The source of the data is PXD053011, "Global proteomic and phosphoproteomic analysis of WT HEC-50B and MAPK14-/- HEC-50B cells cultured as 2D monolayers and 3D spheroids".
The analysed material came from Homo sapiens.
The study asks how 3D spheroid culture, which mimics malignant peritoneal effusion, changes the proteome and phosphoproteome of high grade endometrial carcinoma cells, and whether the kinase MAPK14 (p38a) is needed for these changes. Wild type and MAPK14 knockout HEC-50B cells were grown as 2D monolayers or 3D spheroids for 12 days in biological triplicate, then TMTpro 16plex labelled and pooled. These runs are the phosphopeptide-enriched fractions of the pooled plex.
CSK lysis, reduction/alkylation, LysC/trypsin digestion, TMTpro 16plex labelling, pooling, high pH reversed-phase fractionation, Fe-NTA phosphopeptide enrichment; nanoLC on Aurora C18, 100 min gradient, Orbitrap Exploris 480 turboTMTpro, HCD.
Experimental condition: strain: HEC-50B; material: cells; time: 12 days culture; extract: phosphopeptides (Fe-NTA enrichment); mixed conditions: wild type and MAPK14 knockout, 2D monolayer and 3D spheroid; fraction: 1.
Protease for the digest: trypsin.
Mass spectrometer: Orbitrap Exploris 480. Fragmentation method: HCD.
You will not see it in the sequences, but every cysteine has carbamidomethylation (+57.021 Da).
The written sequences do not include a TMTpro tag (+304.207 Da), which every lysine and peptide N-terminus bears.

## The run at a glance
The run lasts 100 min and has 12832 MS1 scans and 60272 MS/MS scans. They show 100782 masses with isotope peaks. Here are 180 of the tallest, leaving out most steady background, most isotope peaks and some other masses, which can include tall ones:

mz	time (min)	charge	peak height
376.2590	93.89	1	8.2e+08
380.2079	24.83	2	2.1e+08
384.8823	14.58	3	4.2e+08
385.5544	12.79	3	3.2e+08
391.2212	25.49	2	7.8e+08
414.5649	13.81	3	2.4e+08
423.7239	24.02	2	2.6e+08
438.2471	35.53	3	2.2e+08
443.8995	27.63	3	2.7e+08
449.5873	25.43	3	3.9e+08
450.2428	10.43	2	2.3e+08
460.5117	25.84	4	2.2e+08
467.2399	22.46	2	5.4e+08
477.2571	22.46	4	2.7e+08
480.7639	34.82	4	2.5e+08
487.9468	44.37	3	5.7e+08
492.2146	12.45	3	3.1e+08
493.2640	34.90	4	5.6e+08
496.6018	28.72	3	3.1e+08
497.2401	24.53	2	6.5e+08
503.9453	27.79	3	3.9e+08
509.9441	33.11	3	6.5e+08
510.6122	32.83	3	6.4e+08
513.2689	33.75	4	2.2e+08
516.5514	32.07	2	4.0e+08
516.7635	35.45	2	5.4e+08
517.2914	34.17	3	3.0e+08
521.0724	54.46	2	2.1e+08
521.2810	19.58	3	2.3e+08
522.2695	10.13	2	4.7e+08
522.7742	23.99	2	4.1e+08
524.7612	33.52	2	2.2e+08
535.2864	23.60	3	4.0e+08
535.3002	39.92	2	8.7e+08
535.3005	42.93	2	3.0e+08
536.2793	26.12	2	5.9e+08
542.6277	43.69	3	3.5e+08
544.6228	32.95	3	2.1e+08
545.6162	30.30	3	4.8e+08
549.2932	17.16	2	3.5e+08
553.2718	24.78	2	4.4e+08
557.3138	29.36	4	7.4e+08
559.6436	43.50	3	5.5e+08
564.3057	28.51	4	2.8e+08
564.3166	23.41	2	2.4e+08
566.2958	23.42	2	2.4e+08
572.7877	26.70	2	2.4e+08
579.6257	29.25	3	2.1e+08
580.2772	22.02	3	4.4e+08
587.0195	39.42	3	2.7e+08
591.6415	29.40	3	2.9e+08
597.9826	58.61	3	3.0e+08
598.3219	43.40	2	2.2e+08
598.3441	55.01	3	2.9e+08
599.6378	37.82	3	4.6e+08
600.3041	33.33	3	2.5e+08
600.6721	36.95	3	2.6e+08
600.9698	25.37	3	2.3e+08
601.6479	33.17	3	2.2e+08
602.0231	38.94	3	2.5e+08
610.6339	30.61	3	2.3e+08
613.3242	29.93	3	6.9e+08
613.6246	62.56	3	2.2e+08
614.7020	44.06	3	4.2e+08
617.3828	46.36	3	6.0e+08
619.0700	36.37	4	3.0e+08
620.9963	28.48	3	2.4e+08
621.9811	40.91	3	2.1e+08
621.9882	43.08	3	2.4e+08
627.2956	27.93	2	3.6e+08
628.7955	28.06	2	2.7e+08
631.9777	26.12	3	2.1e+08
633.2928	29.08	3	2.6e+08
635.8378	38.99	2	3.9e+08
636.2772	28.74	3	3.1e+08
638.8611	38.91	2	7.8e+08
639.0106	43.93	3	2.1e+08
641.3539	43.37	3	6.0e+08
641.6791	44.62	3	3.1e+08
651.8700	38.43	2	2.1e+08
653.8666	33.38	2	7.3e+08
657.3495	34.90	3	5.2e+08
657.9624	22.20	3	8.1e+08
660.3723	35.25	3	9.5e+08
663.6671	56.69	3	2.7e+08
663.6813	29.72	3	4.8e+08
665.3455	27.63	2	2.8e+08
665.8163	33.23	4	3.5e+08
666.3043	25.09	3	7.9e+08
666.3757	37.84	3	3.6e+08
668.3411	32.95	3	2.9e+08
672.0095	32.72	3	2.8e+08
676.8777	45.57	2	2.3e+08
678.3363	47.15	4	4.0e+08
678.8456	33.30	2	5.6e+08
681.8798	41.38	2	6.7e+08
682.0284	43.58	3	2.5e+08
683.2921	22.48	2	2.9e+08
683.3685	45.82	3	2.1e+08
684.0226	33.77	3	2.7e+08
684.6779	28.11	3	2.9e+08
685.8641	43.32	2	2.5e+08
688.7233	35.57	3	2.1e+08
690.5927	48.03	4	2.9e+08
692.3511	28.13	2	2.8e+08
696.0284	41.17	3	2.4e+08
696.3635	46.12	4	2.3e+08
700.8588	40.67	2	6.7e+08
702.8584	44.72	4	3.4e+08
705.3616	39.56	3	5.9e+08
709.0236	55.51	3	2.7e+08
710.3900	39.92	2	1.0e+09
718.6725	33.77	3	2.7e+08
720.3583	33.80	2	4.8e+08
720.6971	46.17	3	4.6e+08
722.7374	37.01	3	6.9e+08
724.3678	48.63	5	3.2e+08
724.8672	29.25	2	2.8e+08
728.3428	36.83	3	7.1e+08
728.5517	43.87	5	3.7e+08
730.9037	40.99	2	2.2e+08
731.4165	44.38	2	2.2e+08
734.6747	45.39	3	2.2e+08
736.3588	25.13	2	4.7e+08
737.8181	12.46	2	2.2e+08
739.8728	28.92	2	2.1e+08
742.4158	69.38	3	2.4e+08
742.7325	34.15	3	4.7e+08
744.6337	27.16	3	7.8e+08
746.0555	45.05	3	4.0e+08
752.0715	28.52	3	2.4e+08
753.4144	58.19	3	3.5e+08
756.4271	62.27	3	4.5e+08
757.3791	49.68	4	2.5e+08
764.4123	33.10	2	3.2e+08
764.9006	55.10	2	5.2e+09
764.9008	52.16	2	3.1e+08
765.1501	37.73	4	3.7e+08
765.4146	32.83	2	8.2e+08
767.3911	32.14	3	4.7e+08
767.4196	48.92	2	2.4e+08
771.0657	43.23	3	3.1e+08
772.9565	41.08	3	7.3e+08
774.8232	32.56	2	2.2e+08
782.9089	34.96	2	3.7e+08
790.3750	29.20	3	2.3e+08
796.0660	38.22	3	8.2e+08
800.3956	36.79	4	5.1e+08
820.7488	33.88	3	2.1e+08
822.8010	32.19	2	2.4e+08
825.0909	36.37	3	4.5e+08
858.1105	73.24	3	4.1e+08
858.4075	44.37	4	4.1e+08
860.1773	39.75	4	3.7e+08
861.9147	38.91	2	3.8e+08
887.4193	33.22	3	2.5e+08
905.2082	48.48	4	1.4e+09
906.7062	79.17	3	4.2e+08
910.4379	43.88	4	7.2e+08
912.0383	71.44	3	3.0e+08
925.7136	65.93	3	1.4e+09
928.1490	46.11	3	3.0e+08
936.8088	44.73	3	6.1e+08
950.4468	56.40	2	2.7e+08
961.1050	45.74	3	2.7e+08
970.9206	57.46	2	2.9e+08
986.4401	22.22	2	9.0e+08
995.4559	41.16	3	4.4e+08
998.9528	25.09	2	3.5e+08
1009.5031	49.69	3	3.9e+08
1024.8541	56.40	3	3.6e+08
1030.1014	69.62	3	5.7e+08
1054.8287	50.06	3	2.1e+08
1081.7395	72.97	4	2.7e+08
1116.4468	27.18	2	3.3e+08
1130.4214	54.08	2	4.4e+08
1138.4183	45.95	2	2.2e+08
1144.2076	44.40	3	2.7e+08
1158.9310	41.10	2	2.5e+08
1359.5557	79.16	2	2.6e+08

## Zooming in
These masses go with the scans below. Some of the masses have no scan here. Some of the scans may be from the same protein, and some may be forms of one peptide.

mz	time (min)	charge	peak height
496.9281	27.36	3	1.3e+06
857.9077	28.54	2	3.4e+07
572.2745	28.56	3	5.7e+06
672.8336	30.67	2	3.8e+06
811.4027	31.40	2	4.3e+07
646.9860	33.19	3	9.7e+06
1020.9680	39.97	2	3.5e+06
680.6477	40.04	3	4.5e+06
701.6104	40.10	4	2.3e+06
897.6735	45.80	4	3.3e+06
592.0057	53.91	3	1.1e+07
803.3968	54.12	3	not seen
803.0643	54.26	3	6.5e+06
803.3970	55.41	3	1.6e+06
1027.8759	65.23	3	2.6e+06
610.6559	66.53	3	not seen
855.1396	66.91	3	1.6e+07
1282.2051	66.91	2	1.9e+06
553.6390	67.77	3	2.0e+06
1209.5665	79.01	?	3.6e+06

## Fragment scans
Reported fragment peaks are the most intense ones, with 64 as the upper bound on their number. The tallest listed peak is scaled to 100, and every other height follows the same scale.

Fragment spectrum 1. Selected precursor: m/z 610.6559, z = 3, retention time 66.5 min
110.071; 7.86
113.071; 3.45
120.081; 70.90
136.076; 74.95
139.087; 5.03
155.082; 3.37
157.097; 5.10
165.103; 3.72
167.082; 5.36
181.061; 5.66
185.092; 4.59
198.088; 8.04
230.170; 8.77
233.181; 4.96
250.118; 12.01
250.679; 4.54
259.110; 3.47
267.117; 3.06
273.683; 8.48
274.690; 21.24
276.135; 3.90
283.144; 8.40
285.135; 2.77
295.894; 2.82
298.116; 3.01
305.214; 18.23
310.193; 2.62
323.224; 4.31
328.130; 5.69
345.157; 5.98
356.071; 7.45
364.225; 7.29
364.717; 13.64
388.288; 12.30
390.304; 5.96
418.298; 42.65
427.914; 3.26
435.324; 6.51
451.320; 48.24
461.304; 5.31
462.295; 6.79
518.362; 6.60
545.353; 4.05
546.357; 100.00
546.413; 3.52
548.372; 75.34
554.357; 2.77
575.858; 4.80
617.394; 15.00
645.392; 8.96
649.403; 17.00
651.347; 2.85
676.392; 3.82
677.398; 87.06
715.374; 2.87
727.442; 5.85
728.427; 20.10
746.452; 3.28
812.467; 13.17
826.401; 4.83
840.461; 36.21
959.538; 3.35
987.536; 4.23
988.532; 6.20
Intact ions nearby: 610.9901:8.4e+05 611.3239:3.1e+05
What it could be:
1. LQMYFQS(ph)PK (0.99)
Marked peaks: 546.36: b2, 677.40: b3, 548.37: y2, 136.08: Imm-Y, 120.08: Imm-F, 451.32: y1, 418.30: b1, 840.46: b4, 274.69: y2++, 305.21: whole tag, 649.40: a3, 617.39: y3-H3PO4, 812.47: a4, 518.36: a2, 390.30: a1, 826.40: y4-NH3, 987.54: b5, 276.14: int FQ, 959.54: a5, 715.37: y3

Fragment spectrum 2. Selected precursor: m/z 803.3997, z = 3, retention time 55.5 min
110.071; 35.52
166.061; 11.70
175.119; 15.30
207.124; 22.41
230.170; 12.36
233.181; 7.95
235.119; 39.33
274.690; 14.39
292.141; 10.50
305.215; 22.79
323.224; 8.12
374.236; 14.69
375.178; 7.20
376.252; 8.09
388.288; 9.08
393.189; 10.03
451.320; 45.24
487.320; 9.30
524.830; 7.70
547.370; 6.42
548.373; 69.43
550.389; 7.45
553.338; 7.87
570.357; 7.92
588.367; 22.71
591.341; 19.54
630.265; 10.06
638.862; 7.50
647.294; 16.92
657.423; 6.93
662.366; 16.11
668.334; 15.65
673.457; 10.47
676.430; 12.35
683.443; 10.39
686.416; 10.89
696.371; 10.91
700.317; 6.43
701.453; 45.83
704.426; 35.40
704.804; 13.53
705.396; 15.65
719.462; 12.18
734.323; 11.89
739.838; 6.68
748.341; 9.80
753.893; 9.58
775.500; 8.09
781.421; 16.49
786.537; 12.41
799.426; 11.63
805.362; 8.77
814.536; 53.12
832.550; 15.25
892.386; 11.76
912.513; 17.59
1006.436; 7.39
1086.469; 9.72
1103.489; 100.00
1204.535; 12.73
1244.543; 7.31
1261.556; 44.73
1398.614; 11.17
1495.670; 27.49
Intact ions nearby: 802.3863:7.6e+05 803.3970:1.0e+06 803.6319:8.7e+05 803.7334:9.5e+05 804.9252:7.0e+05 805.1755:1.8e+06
What it could be:
1. S(ph)LTLLPHGTPNSASPCSQR with an M+1 precursor (0.99)
Marked peaks: 1103.49: y10, 814.54: b5-H3PO4, 701.45: b4-H3PO4, 1261.56: y12, 235.12: int PH, 110.07: Imm-H, 1495.67: y14, 305.22: whole tag, 588.37: b3-H3PO4, 207.12: int PH-CO, 912.51: b5, 647.29: y5, 781.42: b4-H2O, 668.33: b3-H2O, 175.12: y1, 1204.54: y11, 734.32: y6, 892.39: y8, 799.43: b4, 1398.61: y13, 292.14: int PHG, 630.27: y5-NH3, 393.19: int PHGT, 748.34: y14++, 1086.47: y10-NH3, 487.32: b2-H3PO4, 805.36: y7, 553.34: b8-H3PO4++, 524.83: b7-H3PO4++, 1006.44: y9

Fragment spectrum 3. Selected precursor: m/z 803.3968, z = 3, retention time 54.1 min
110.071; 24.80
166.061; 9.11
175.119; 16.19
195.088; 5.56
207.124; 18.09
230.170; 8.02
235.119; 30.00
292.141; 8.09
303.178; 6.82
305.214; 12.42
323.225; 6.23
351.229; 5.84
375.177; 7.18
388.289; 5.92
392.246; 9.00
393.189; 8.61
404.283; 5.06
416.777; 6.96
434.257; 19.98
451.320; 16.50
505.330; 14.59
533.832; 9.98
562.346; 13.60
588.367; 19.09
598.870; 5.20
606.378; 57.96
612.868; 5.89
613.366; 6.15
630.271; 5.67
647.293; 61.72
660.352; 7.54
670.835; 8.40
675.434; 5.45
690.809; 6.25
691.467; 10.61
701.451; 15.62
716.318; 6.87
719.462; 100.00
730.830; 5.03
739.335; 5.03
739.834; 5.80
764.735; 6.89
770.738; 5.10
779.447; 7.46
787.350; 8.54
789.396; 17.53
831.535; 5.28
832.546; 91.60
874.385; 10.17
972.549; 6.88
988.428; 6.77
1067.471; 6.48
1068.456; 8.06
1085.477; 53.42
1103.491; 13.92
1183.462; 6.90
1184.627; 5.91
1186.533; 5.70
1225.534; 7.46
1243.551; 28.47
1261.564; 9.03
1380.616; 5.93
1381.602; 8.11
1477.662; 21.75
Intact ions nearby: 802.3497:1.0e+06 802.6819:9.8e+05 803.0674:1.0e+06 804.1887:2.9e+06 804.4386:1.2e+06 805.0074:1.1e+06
What it could be:
1. SLTLLPHGTPNSAS(ph)PCSQR with an M+1 precursor (0.98)
Marked peaks: 719.46: b4, 832.55: b5, 647.29: y5, 606.38: b3, 1085.48: y10-H3PO4, 235.12: int PH, 1243.55: y12-H3PO4, 110.07: Imm-H, 1477.66: y14-H3PO4, 588.37: b3-H2O, 207.12: int PH-CO, 175.12: y1, 701.45: b4-H2O, 505.33: b2, 562.35: b8++, 305.21: whole tag, 691.47: a4, 874.39: y8-H3PO4, 533.83: b7++, 392.25: b1, 393.19: int PHGT, 787.35: y7-H3PO4, 292.14: int PHG, 1183.46: y10, 716.32: y6-H3PO4, 303.18: y2, 988.43: y9-H3PO4, 690.81: y13-H3PO4++, 613.37: b9++ M+1, 1380.62: y13-H3PO4, 612.87: b9++, 739.83: y14-H3PO4++ M+1, 1186.53: y11-H3PO4, 630.27: y5-NH3, 195.09: int HG, 739.34: y14-H3PO4++

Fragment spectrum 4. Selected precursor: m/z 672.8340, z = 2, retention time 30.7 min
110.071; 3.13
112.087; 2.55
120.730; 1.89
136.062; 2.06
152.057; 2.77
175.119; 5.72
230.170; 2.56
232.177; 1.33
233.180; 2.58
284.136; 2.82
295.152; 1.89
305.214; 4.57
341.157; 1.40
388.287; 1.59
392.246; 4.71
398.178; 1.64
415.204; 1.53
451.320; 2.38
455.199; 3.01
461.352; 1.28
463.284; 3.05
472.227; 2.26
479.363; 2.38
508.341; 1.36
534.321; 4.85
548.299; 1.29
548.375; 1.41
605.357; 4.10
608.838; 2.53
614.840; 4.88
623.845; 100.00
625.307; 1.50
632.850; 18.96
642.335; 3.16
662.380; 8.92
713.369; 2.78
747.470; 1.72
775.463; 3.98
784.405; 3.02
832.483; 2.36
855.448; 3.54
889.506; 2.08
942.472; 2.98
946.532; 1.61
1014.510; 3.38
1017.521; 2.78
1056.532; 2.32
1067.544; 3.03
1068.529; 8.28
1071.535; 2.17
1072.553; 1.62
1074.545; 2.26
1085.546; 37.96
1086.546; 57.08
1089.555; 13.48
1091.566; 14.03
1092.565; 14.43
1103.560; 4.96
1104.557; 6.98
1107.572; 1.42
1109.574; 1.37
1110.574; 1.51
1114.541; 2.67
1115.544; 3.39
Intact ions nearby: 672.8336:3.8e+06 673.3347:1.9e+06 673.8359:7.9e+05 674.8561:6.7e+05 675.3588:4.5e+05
What it could be:
1. SAAAGLGGGGS(ph)R (0.99)
Marked peaks: 623.85: p-H3PO4++, 662.38: b5, 175.12: y1, 534.32: b3, 392.25: b1, 305.21: whole tag, 605.36: b4, 775.46: b6, 855.45: y11-H3PO4, 642.34: y8-H3PO4, 463.28: b2, 784.41: y10-H3PO4, 713.37: y9-H3PO4, 112.09: Imm-R-NH3, 832.48: b7, 472.23: y6-H3PO4, 889.51: b8, 747.47: a6, 946.53: b9, 415.20: y5-H3PO4

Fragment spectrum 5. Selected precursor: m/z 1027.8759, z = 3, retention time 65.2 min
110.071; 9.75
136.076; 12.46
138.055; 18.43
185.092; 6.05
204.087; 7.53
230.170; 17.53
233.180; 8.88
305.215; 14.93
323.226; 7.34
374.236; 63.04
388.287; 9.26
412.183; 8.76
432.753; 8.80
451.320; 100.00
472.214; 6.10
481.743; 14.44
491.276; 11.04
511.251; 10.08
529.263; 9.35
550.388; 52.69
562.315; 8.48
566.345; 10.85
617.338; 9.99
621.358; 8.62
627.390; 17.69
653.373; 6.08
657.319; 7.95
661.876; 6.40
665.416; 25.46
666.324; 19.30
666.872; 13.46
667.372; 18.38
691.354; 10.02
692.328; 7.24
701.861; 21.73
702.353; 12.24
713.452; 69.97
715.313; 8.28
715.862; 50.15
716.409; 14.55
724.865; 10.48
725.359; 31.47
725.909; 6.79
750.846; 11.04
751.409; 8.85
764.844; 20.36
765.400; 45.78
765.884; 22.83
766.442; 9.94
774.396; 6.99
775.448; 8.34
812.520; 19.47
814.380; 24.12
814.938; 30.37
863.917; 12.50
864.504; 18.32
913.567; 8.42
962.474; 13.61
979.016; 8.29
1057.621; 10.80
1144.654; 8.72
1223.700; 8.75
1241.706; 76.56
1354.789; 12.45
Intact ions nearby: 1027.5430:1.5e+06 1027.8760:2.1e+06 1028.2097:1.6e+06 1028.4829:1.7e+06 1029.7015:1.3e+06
What it could be:
1. S(ph)PRPAS(ph)PASNVVVLPSGSTVYVK with an M+1 precursor (0.99)
Marked peaks: 451.32: y1, 1241.71: y9, 713.45: y3, 550.39: y2, 715.86: b11-H3PO4++, 765.40: b12-H3PO4++, 814.38: b12++, 764.84: b11++, 812.52: y4, 666.32: b10-H3PO4++, 627.39: b3-H3PO4, 305.22: whole tag, 481.74: b6-H3PO4++, 962.47: b6-H3PO4, 863.92: b13++, 136.08: Imm-Y, 1354.79: y10, 1057.62: y7, 529.26: int PSGSTV, 1223.70: y9-H2O, 1144.65: y8, 621.36: y9++, 913.57: y5, 715.31: b10++, 472.21: b1, 185.09: int PS

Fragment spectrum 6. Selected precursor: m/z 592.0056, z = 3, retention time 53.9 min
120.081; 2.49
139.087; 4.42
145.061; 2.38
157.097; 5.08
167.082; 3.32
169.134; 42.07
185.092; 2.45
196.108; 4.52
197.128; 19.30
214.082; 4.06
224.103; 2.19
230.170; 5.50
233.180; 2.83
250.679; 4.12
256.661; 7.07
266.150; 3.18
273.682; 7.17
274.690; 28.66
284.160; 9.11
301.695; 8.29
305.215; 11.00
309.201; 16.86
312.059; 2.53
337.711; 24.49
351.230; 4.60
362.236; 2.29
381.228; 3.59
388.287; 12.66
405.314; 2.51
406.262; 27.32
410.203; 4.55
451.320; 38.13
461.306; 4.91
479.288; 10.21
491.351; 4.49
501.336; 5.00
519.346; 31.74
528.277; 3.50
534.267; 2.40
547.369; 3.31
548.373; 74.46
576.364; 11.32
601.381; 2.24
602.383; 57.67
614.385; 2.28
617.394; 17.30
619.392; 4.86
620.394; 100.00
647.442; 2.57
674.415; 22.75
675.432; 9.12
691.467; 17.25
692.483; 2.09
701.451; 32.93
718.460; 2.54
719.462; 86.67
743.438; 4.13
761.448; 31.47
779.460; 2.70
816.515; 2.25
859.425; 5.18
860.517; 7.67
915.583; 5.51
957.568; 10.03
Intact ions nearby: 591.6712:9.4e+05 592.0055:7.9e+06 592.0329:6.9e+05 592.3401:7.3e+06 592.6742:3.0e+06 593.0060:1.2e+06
What it could be:
1. TITVPVSGS(ph)PK (0.99)
Marked peaks: 620.39: b3, 719.46: b4, 548.37: y2, 602.38: b3-H2O, 169.13: int VP-CO, 451.32: y1, 701.45: b4-H2O, 519.35: b2, 761.45: y5-H3PO4, 274.69: y2++, 406.26: b1, 337.71: y4-H3PO4++, 674.42: y4-H3PO4, 197.13: int VP, 617.39: y3-H3PO4, 691.47: a4, 309.20: y3-H3PO4++, 305.22: whole tag, 479.29: y7-H3PO4++, 957.57: y7-H3PO4, 284.16: int PVS, 860.52: y6-H3PO4, 915.58: b6, 859.43: y5, 501.34: b2-H2O, 491.35: a2, 381.23: y5-H3PO4++, 528.28: y7++, 266.15: int PVS-H2O, 312.06: int SGS(ph), 145.06: int SG, 816.52: b5

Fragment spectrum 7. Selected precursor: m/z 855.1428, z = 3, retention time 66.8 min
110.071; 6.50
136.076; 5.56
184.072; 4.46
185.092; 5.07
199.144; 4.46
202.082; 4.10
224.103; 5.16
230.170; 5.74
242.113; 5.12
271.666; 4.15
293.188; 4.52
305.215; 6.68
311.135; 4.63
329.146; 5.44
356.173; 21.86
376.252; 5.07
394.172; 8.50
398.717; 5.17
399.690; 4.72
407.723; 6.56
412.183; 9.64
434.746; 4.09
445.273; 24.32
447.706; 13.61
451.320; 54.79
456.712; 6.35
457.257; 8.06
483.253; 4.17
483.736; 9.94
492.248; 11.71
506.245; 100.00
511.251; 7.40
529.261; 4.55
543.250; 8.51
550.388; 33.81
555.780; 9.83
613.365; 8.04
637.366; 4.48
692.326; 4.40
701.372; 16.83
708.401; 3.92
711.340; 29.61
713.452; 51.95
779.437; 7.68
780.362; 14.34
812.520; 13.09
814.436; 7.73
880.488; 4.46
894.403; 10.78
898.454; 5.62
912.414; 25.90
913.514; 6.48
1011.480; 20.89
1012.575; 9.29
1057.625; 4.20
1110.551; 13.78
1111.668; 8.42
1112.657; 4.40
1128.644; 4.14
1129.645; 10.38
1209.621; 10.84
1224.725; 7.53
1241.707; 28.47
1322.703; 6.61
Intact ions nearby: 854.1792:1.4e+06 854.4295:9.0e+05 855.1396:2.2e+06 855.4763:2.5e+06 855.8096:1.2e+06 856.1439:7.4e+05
What it could be:
1. AS(ph)PASNVVVLPSGSTVYVK (0.99)
Marked peaks: 451.32: y1, 713.45: y3, 550.39: y2, 711.34: b4, 1241.71: y9, 912.41: b6, 445.27: b2-H3PO4, 1011.48: b7, 780.36: b5-H2O, 1110.55: b8, 812.52: y4, 1209.62: b9, 894.40: b6-H2O, 1012.58: b8-H3PO4, 543.25: b2, 613.37: b4-H3PO4, 814.44: b6-H3PO4, 1224.73: b10-H3PO4, 305.22: whole tag, 1322.70: b10, 913.51: b7-H3PO4, 136.08: Imm-Y, 329.15: int PSGS, 224.10: int PSG-H2O, 242.11: int PSG, 185.09: int PS, 376.25: b1, 529.26: int PSGSTV, 199.14: int VV, 184.07: int SN-H2O, 1057.63: y7, 202.08: int SN

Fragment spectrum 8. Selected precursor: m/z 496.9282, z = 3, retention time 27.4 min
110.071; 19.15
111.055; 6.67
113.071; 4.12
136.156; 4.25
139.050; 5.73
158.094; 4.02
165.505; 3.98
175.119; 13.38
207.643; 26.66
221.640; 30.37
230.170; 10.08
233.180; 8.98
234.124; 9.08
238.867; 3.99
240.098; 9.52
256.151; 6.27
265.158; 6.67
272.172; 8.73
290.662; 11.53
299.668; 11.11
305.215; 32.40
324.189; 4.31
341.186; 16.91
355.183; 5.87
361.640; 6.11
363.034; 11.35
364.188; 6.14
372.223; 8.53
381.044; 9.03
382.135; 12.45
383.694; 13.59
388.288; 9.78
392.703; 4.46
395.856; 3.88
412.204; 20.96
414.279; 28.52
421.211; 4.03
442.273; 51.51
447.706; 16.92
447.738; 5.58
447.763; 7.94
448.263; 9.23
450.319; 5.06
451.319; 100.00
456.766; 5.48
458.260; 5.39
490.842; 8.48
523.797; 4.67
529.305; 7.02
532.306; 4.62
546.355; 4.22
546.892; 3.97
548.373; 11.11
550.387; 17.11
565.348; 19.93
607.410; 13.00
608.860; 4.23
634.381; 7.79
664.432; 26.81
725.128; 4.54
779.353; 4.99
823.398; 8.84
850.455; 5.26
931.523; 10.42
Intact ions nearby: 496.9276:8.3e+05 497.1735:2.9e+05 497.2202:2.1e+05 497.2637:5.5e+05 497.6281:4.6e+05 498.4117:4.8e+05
What it could be:
1. HSS(ph)EGGVK (0.95)
Marked peaks: 451.32: y1, 442.27: b1, 305.22: whole tag, 221.64: b1++, 414.28: a1, 664.43: y4, 110.07: Imm-H, 550.39: y2, 607.41: y3, 299.67: b3-H3PO4++, 529.31: b2, 265.16: b2++, 256.15: b2-H2O++, 364.19: b4-H3PO4++, 392.70: b5-H3PO4++, 421.21: b6-H3PO4++

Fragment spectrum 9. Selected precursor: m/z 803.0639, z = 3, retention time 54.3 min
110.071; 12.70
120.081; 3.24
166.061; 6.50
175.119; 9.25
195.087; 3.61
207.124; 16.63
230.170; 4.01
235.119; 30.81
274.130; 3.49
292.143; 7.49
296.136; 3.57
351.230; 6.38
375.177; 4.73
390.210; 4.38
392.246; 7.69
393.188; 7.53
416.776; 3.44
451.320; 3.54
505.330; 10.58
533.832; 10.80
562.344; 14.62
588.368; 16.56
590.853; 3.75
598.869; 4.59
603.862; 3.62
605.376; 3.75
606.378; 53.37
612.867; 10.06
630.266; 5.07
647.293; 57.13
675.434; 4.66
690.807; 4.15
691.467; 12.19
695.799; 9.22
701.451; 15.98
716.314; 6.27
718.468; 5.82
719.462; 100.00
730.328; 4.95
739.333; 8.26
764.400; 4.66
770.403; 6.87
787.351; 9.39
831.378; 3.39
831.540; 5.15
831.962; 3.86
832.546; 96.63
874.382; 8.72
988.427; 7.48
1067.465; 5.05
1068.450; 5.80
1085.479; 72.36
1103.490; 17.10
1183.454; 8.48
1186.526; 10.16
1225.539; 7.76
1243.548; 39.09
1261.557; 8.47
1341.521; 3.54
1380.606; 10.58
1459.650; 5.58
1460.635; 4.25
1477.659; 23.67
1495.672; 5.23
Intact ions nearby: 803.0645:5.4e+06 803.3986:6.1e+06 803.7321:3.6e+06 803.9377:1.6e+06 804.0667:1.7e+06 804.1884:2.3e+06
What it could be:
1. SLTLLPHGTPNSAS(ph)PCSQR (0.98)
Marked peaks: 719.46: b4, 832.55: b5, 1085.48: y10-H3PO4, 647.29: y5, 606.38: b3, 1243.55: y12-H3PO4, 235.12: int PH, 1477.66: y14-H3PO4, 207.12: int PH-CO, 588.37: b3-H2O, 701.45: b4-H2O, 562.34: b8++, 110.07: Imm-H, 691.47: a4, 533.83: b7++, 1380.61: y13-H3PO4, 505.33: b2, 1186.53: y11-H3PO4, 612.87: b9++, 787.35: y7-H3PO4, 175.12: y1, 874.38: y8-H3PO4, 1183.45: y10, 739.33: y14-H3PO4++, 392.25: b1, 393.19: int PHGT, 292.14: int PHG, 988.43: y9-H3PO4, 770.40: p-H3PO4+++, 716.31: y6-H3PO4, 630.27: y5-NH3, 390.21: y3, 690.81: y13-H3PO4++, 831.96: b14-H3PO4++, 603.86: b9-H2O++, 195.09: int HG, 296.14: int HGT, 1341.52: y12

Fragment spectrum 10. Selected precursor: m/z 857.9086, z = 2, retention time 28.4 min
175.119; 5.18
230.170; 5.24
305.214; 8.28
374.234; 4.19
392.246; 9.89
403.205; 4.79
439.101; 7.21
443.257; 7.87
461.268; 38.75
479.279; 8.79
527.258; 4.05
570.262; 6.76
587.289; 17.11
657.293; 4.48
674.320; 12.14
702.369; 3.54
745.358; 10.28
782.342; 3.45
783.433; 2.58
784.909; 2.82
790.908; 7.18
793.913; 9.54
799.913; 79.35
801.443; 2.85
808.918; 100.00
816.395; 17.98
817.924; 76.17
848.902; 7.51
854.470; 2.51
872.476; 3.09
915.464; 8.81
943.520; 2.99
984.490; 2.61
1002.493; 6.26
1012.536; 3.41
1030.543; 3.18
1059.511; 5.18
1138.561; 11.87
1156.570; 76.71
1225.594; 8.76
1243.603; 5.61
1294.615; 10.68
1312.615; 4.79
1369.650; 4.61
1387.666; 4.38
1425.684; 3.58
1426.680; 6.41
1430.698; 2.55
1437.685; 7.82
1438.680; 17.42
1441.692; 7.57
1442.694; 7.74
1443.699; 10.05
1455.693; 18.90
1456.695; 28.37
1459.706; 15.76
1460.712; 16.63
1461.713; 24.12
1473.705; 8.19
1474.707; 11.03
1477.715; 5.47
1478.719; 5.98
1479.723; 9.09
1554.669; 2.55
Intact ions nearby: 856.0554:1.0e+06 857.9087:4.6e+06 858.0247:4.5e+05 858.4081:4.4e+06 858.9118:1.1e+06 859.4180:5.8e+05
What it could be:
1. SS(ph)PGSVAASPSGGGGR (0.85)
2. S(ph)SPGSVAASPSGGGGR (0.15)
Marked peaks for the first candidate: 808.92: p-H3PO4++, 1156.57: y14, 461.27: b2-H3PO4, 816.40: y10, 587.29: y7, 674.32: y8, 1138.56: y14-H2O, 745.36: y9, 392.25: b1, 915.46: y11, 305.21: whole tag, 848.90: p-H2O++, 570.26: y7-NH3, 1002.49: y12, 1059.51: y13, 175.12: y1, 403.21: y5, 1312.62: b11, 657.29: y8-NH3, 702.37: b5-H3PO4, 782.34: b5-H2O, 1030.54: b9-H3PO4, 872.48: b7-H3PO4, 943.52: b8-H3PO4, 801.44: b6-H3PO4, 984.49: y12-H2O

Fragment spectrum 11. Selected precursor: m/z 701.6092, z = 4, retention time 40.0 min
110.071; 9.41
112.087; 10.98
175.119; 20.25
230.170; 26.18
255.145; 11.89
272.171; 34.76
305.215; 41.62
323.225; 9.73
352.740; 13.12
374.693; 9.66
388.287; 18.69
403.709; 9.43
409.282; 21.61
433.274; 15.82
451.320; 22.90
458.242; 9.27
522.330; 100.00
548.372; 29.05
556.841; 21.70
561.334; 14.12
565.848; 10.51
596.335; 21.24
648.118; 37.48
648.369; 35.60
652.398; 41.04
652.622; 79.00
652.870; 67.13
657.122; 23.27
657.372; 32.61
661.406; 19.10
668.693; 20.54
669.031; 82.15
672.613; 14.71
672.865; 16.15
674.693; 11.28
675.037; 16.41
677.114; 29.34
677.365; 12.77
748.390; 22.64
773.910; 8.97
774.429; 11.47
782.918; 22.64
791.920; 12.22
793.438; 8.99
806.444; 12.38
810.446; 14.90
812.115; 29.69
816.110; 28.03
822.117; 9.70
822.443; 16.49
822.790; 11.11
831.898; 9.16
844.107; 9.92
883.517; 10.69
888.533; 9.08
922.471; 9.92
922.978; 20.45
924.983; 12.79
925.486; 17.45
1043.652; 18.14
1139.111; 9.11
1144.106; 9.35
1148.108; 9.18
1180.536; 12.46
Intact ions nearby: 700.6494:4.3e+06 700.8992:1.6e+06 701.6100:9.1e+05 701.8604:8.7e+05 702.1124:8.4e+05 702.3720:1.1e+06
What it could be:
1. QQSSS(ph)SKGDS(ph)PELKPR (0.35)
2. QQSS(ph)SSKGDS(ph)PELKPR (0.30)
3. QQSSSS(ph)KGDS(ph)PELKPR (0.15)
Marked peaks for the first candidate: 522.33: y6++, 305.22: whole tag, 648.37: b3, 272.17: y2, 677.11: p-H3PO4++++, 556.84: y7-H3PO4++, 409.28: y4++, 175.12: y1, 1043.65: y6, 433.27: b1, 561.33: b2, 352.74: y3++, 677.37: p-H3PO4++++ M+1, 255.15: y2-NH3, 112.09: Imm-R-NH3, 831.90: b10-H3PO4++

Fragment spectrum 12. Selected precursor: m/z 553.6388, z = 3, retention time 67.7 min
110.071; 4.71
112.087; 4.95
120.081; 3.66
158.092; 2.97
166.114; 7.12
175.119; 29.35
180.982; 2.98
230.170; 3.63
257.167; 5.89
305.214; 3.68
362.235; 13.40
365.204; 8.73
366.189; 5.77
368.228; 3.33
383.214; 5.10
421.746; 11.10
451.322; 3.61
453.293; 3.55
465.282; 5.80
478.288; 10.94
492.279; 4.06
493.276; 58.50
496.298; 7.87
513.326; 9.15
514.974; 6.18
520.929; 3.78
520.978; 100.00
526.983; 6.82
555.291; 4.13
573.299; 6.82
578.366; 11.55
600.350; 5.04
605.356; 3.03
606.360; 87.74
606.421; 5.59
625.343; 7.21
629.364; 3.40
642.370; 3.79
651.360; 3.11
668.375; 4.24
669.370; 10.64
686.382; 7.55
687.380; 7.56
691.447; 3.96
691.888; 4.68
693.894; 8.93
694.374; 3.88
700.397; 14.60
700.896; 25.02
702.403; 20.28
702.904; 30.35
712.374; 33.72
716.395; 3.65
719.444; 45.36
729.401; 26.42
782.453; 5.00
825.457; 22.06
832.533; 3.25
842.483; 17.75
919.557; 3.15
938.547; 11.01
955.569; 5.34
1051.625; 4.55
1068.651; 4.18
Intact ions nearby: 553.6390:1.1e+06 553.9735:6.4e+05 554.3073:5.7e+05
What it could be:
1. GMILLSELS(ph)RR (0.99)
Marked peaks: 520.98: p-H3PO4+++, 606.36: b3, 493.28: b2, 719.44: b4, 175.12: y1, 729.40: y6-H3PO4, 842.48: y7-H3PO4, 362.24: b1, 578.37: a3, 421.75: y7-H3PO4++, 478.29: y8-H3PO4++, 513.33: y4-H3PO4, 365.20: y6-H3PO4++, 166.11: y2++, 257.17: y4-H3PO4++, 465.28: a2, 955.57: y8-H3PO4, 600.35: y10-H3PO4++, 112.09: Imm-R-NH3, 1068.65: y9-H3PO4, 691.45: a4, 642.37: y5-H3PO4, 305.21: whole tag, 832.53: b5, 919.56: b6, 158.09: y1-NH3

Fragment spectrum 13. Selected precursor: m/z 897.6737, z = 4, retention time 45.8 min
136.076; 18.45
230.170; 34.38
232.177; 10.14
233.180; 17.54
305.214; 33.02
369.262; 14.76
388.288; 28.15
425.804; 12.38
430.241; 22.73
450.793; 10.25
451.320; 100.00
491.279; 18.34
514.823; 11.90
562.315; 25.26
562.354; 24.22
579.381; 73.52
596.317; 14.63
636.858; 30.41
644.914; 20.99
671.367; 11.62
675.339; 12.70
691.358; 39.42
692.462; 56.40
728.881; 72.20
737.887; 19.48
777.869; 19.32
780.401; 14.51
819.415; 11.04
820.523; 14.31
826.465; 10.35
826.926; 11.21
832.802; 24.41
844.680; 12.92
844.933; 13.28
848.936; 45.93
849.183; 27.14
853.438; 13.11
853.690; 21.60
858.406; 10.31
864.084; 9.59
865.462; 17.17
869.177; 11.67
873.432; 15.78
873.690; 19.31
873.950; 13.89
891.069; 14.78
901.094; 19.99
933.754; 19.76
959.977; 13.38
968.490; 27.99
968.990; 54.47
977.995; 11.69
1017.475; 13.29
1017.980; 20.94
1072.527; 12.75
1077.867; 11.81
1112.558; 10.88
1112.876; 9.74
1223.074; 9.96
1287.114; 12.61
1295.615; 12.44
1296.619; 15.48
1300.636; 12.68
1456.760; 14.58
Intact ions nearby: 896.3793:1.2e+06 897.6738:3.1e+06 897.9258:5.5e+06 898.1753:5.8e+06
What it could be:
1. KYQEDS(ph)DPERS(ph)DYEEQQLQK (0.95)
Marked peaks: 451.32: y1, 579.38: y2, 728.88: b7-H3PO4++, 692.46: y3, 968.99: y13-H3PO4++ M+1, 305.21: whole tag, 636.86: b5++, 968.49: y13-H3PO4++, 562.35: y2-NH3, 1017.98: y13++ M+1, 777.87: b7++, 136.08: Imm-Y, 369.26: b1++, 1456.76: b7-H3PO4, 820.52: y4, 1017.48: y13++, 514.82: b3++, 671.37: b6-H3PO4++, 450.79: b2++

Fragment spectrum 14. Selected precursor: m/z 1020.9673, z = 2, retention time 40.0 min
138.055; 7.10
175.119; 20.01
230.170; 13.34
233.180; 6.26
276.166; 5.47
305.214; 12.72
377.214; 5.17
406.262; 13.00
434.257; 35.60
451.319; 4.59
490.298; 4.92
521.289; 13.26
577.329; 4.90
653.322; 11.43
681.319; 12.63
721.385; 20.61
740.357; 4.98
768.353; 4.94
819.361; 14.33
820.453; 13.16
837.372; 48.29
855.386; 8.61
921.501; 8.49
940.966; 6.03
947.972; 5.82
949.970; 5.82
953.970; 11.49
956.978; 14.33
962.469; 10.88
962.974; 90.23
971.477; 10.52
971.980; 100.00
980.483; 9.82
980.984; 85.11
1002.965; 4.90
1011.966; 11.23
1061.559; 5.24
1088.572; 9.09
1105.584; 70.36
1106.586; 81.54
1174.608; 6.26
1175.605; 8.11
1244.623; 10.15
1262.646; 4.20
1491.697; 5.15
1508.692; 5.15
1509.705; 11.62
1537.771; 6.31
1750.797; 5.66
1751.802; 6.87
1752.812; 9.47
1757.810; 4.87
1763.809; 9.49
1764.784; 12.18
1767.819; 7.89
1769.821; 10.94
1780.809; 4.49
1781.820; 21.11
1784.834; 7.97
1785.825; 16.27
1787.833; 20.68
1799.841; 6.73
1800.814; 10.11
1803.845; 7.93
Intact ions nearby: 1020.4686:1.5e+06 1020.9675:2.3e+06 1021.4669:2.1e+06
What it could be:
1. ESCSS(ph)PSTVGSSLTTR with an M+1 precursor (0.98)
Marked peaks: 971.98: p-H3PO4++ M+1, 1106.59: y11 M+1, 1105.58: y11, 837.37: b5-H3PO4, 434.26: b1, 721.39: y7, 175.12: y1, 521.29: b2, 820.45: y8, 406.26: a1, 305.21: whole tag, 681.32: b3, 1509.71: y15-H3PO4 M+1, 653.32: a3, 971.48: p-H3PO4++, 921.50: y9, 1175.61: y12-H3PO4 M+1, 1174.61: y12-H3PO4, 276.17: y2, 377.21: y3, 1508.69: y15-H3PO4, 740.36: a4, 768.35: b4, 490.30: y4, 577.33: y5

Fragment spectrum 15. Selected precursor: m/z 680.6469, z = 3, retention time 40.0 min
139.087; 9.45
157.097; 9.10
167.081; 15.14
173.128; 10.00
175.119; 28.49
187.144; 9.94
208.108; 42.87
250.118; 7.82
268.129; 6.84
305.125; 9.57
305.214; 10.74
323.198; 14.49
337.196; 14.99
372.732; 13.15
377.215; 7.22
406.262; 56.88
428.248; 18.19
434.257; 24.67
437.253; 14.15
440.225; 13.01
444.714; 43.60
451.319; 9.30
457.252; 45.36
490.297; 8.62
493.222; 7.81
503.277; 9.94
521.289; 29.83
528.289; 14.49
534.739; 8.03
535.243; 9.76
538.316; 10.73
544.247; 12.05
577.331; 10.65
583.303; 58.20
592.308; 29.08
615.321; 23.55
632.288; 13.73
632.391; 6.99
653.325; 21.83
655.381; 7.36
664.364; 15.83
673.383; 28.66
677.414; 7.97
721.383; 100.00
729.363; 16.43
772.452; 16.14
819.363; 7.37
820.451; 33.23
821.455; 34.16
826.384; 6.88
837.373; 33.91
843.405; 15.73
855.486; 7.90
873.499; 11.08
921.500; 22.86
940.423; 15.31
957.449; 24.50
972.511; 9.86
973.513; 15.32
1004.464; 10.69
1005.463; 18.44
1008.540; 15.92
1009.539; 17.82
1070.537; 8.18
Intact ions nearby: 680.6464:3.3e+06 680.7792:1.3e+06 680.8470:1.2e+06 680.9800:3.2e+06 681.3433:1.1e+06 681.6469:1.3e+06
What it could be:
1. ESCSS(ph)PSTVGSSLTTR (0.65)
2. ESCS(ph)SPSTVGSSLTTR (0.30)
Marked peaks for the first candidate: 721.38: y7, 406.26: a1, 821.46: y8 M+1, 837.37: b5-H3PO4, 820.45: y8, 521.29: b2, 175.12: y1, 434.26: b1, 921.50: y9, 653.33: a3, 1009.54: y10 M+1, 1008.54: y10, 664.36: y6, 305.21: whole tag, 577.33: y5, 503.28: b2-H2O, 490.30: y4, 377.22: y3

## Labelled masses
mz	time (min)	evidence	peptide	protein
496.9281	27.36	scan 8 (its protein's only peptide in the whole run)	HSS(ph)EGGVK	THEMIS2 (rests on one peptide)
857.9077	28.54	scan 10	SS(ph)PGSVAASPSGGGGR (site uncertain)	OSBPL10
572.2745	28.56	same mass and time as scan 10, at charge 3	SS(ph)PGSVAASPSGGGGR (site uncertain)	OSBPL10
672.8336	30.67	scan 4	SAAAGLGGGGS(ph)R	OSBPL10
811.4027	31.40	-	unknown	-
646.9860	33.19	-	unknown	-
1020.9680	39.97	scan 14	ESCSS(ph)PSTVGSSLTTR with an M+1 precursor	EMSY
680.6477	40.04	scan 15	ESCSS(ph)PSTVGSSLTTR (site uncertain)	EMSY
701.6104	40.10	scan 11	QQSSS(ph)SKGDS(ph)PELKPR (site uncertain)	DAB2IP
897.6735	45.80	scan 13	KYQEDS(ph)DPERS(ph)DYEEQQLQK	ALKBH5
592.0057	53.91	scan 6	TITVPVSGS(ph)PK	EMSY
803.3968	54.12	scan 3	SLTLLPHGTPNSAS(ph)PCSQR with an M+1 precursor	OSBPL10
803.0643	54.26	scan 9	SLTLLPHGTPNSAS(ph)PCSQR	OSBPL10
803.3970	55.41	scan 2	S(ph)LTLLPHGTPNSASPCSQR with an M+1 precursor	OSBPL10
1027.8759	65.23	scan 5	S(ph)PRPAS(ph)PASNVVVLPSGSTVYVK with an M+1 precursor	EMSY
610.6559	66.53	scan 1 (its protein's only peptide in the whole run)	LQMYFQS(ph)PK	PARP14 (rests on one peptide)
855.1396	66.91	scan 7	AS(ph)PASNVVVLPSGSTVYVK	EMSY
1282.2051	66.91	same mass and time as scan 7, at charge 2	AS(ph)PASNVVVLPSGSTVYVK	EMSY
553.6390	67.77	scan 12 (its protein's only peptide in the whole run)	GMILLSELS(ph)RR	EIF2S1 (rests on one peptide)
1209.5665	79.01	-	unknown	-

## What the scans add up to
- Scans 2, 3, 4, 9 and 10: 3 peptides of Oxysterol-binding protein-related protein 10 (OSBPL10, Q9BXB5). These scans cover residues 44-71 and 188-206 of its 764 residues.
- Scans 5, 6, 7, 14 and 15: 4 peptides of BRCA2-interacting transcriptional repressor EMSY (EMSY, Q7Z589). These scans cover residues 168-190, 230-240 and 1209-1224 of its 1322 residues.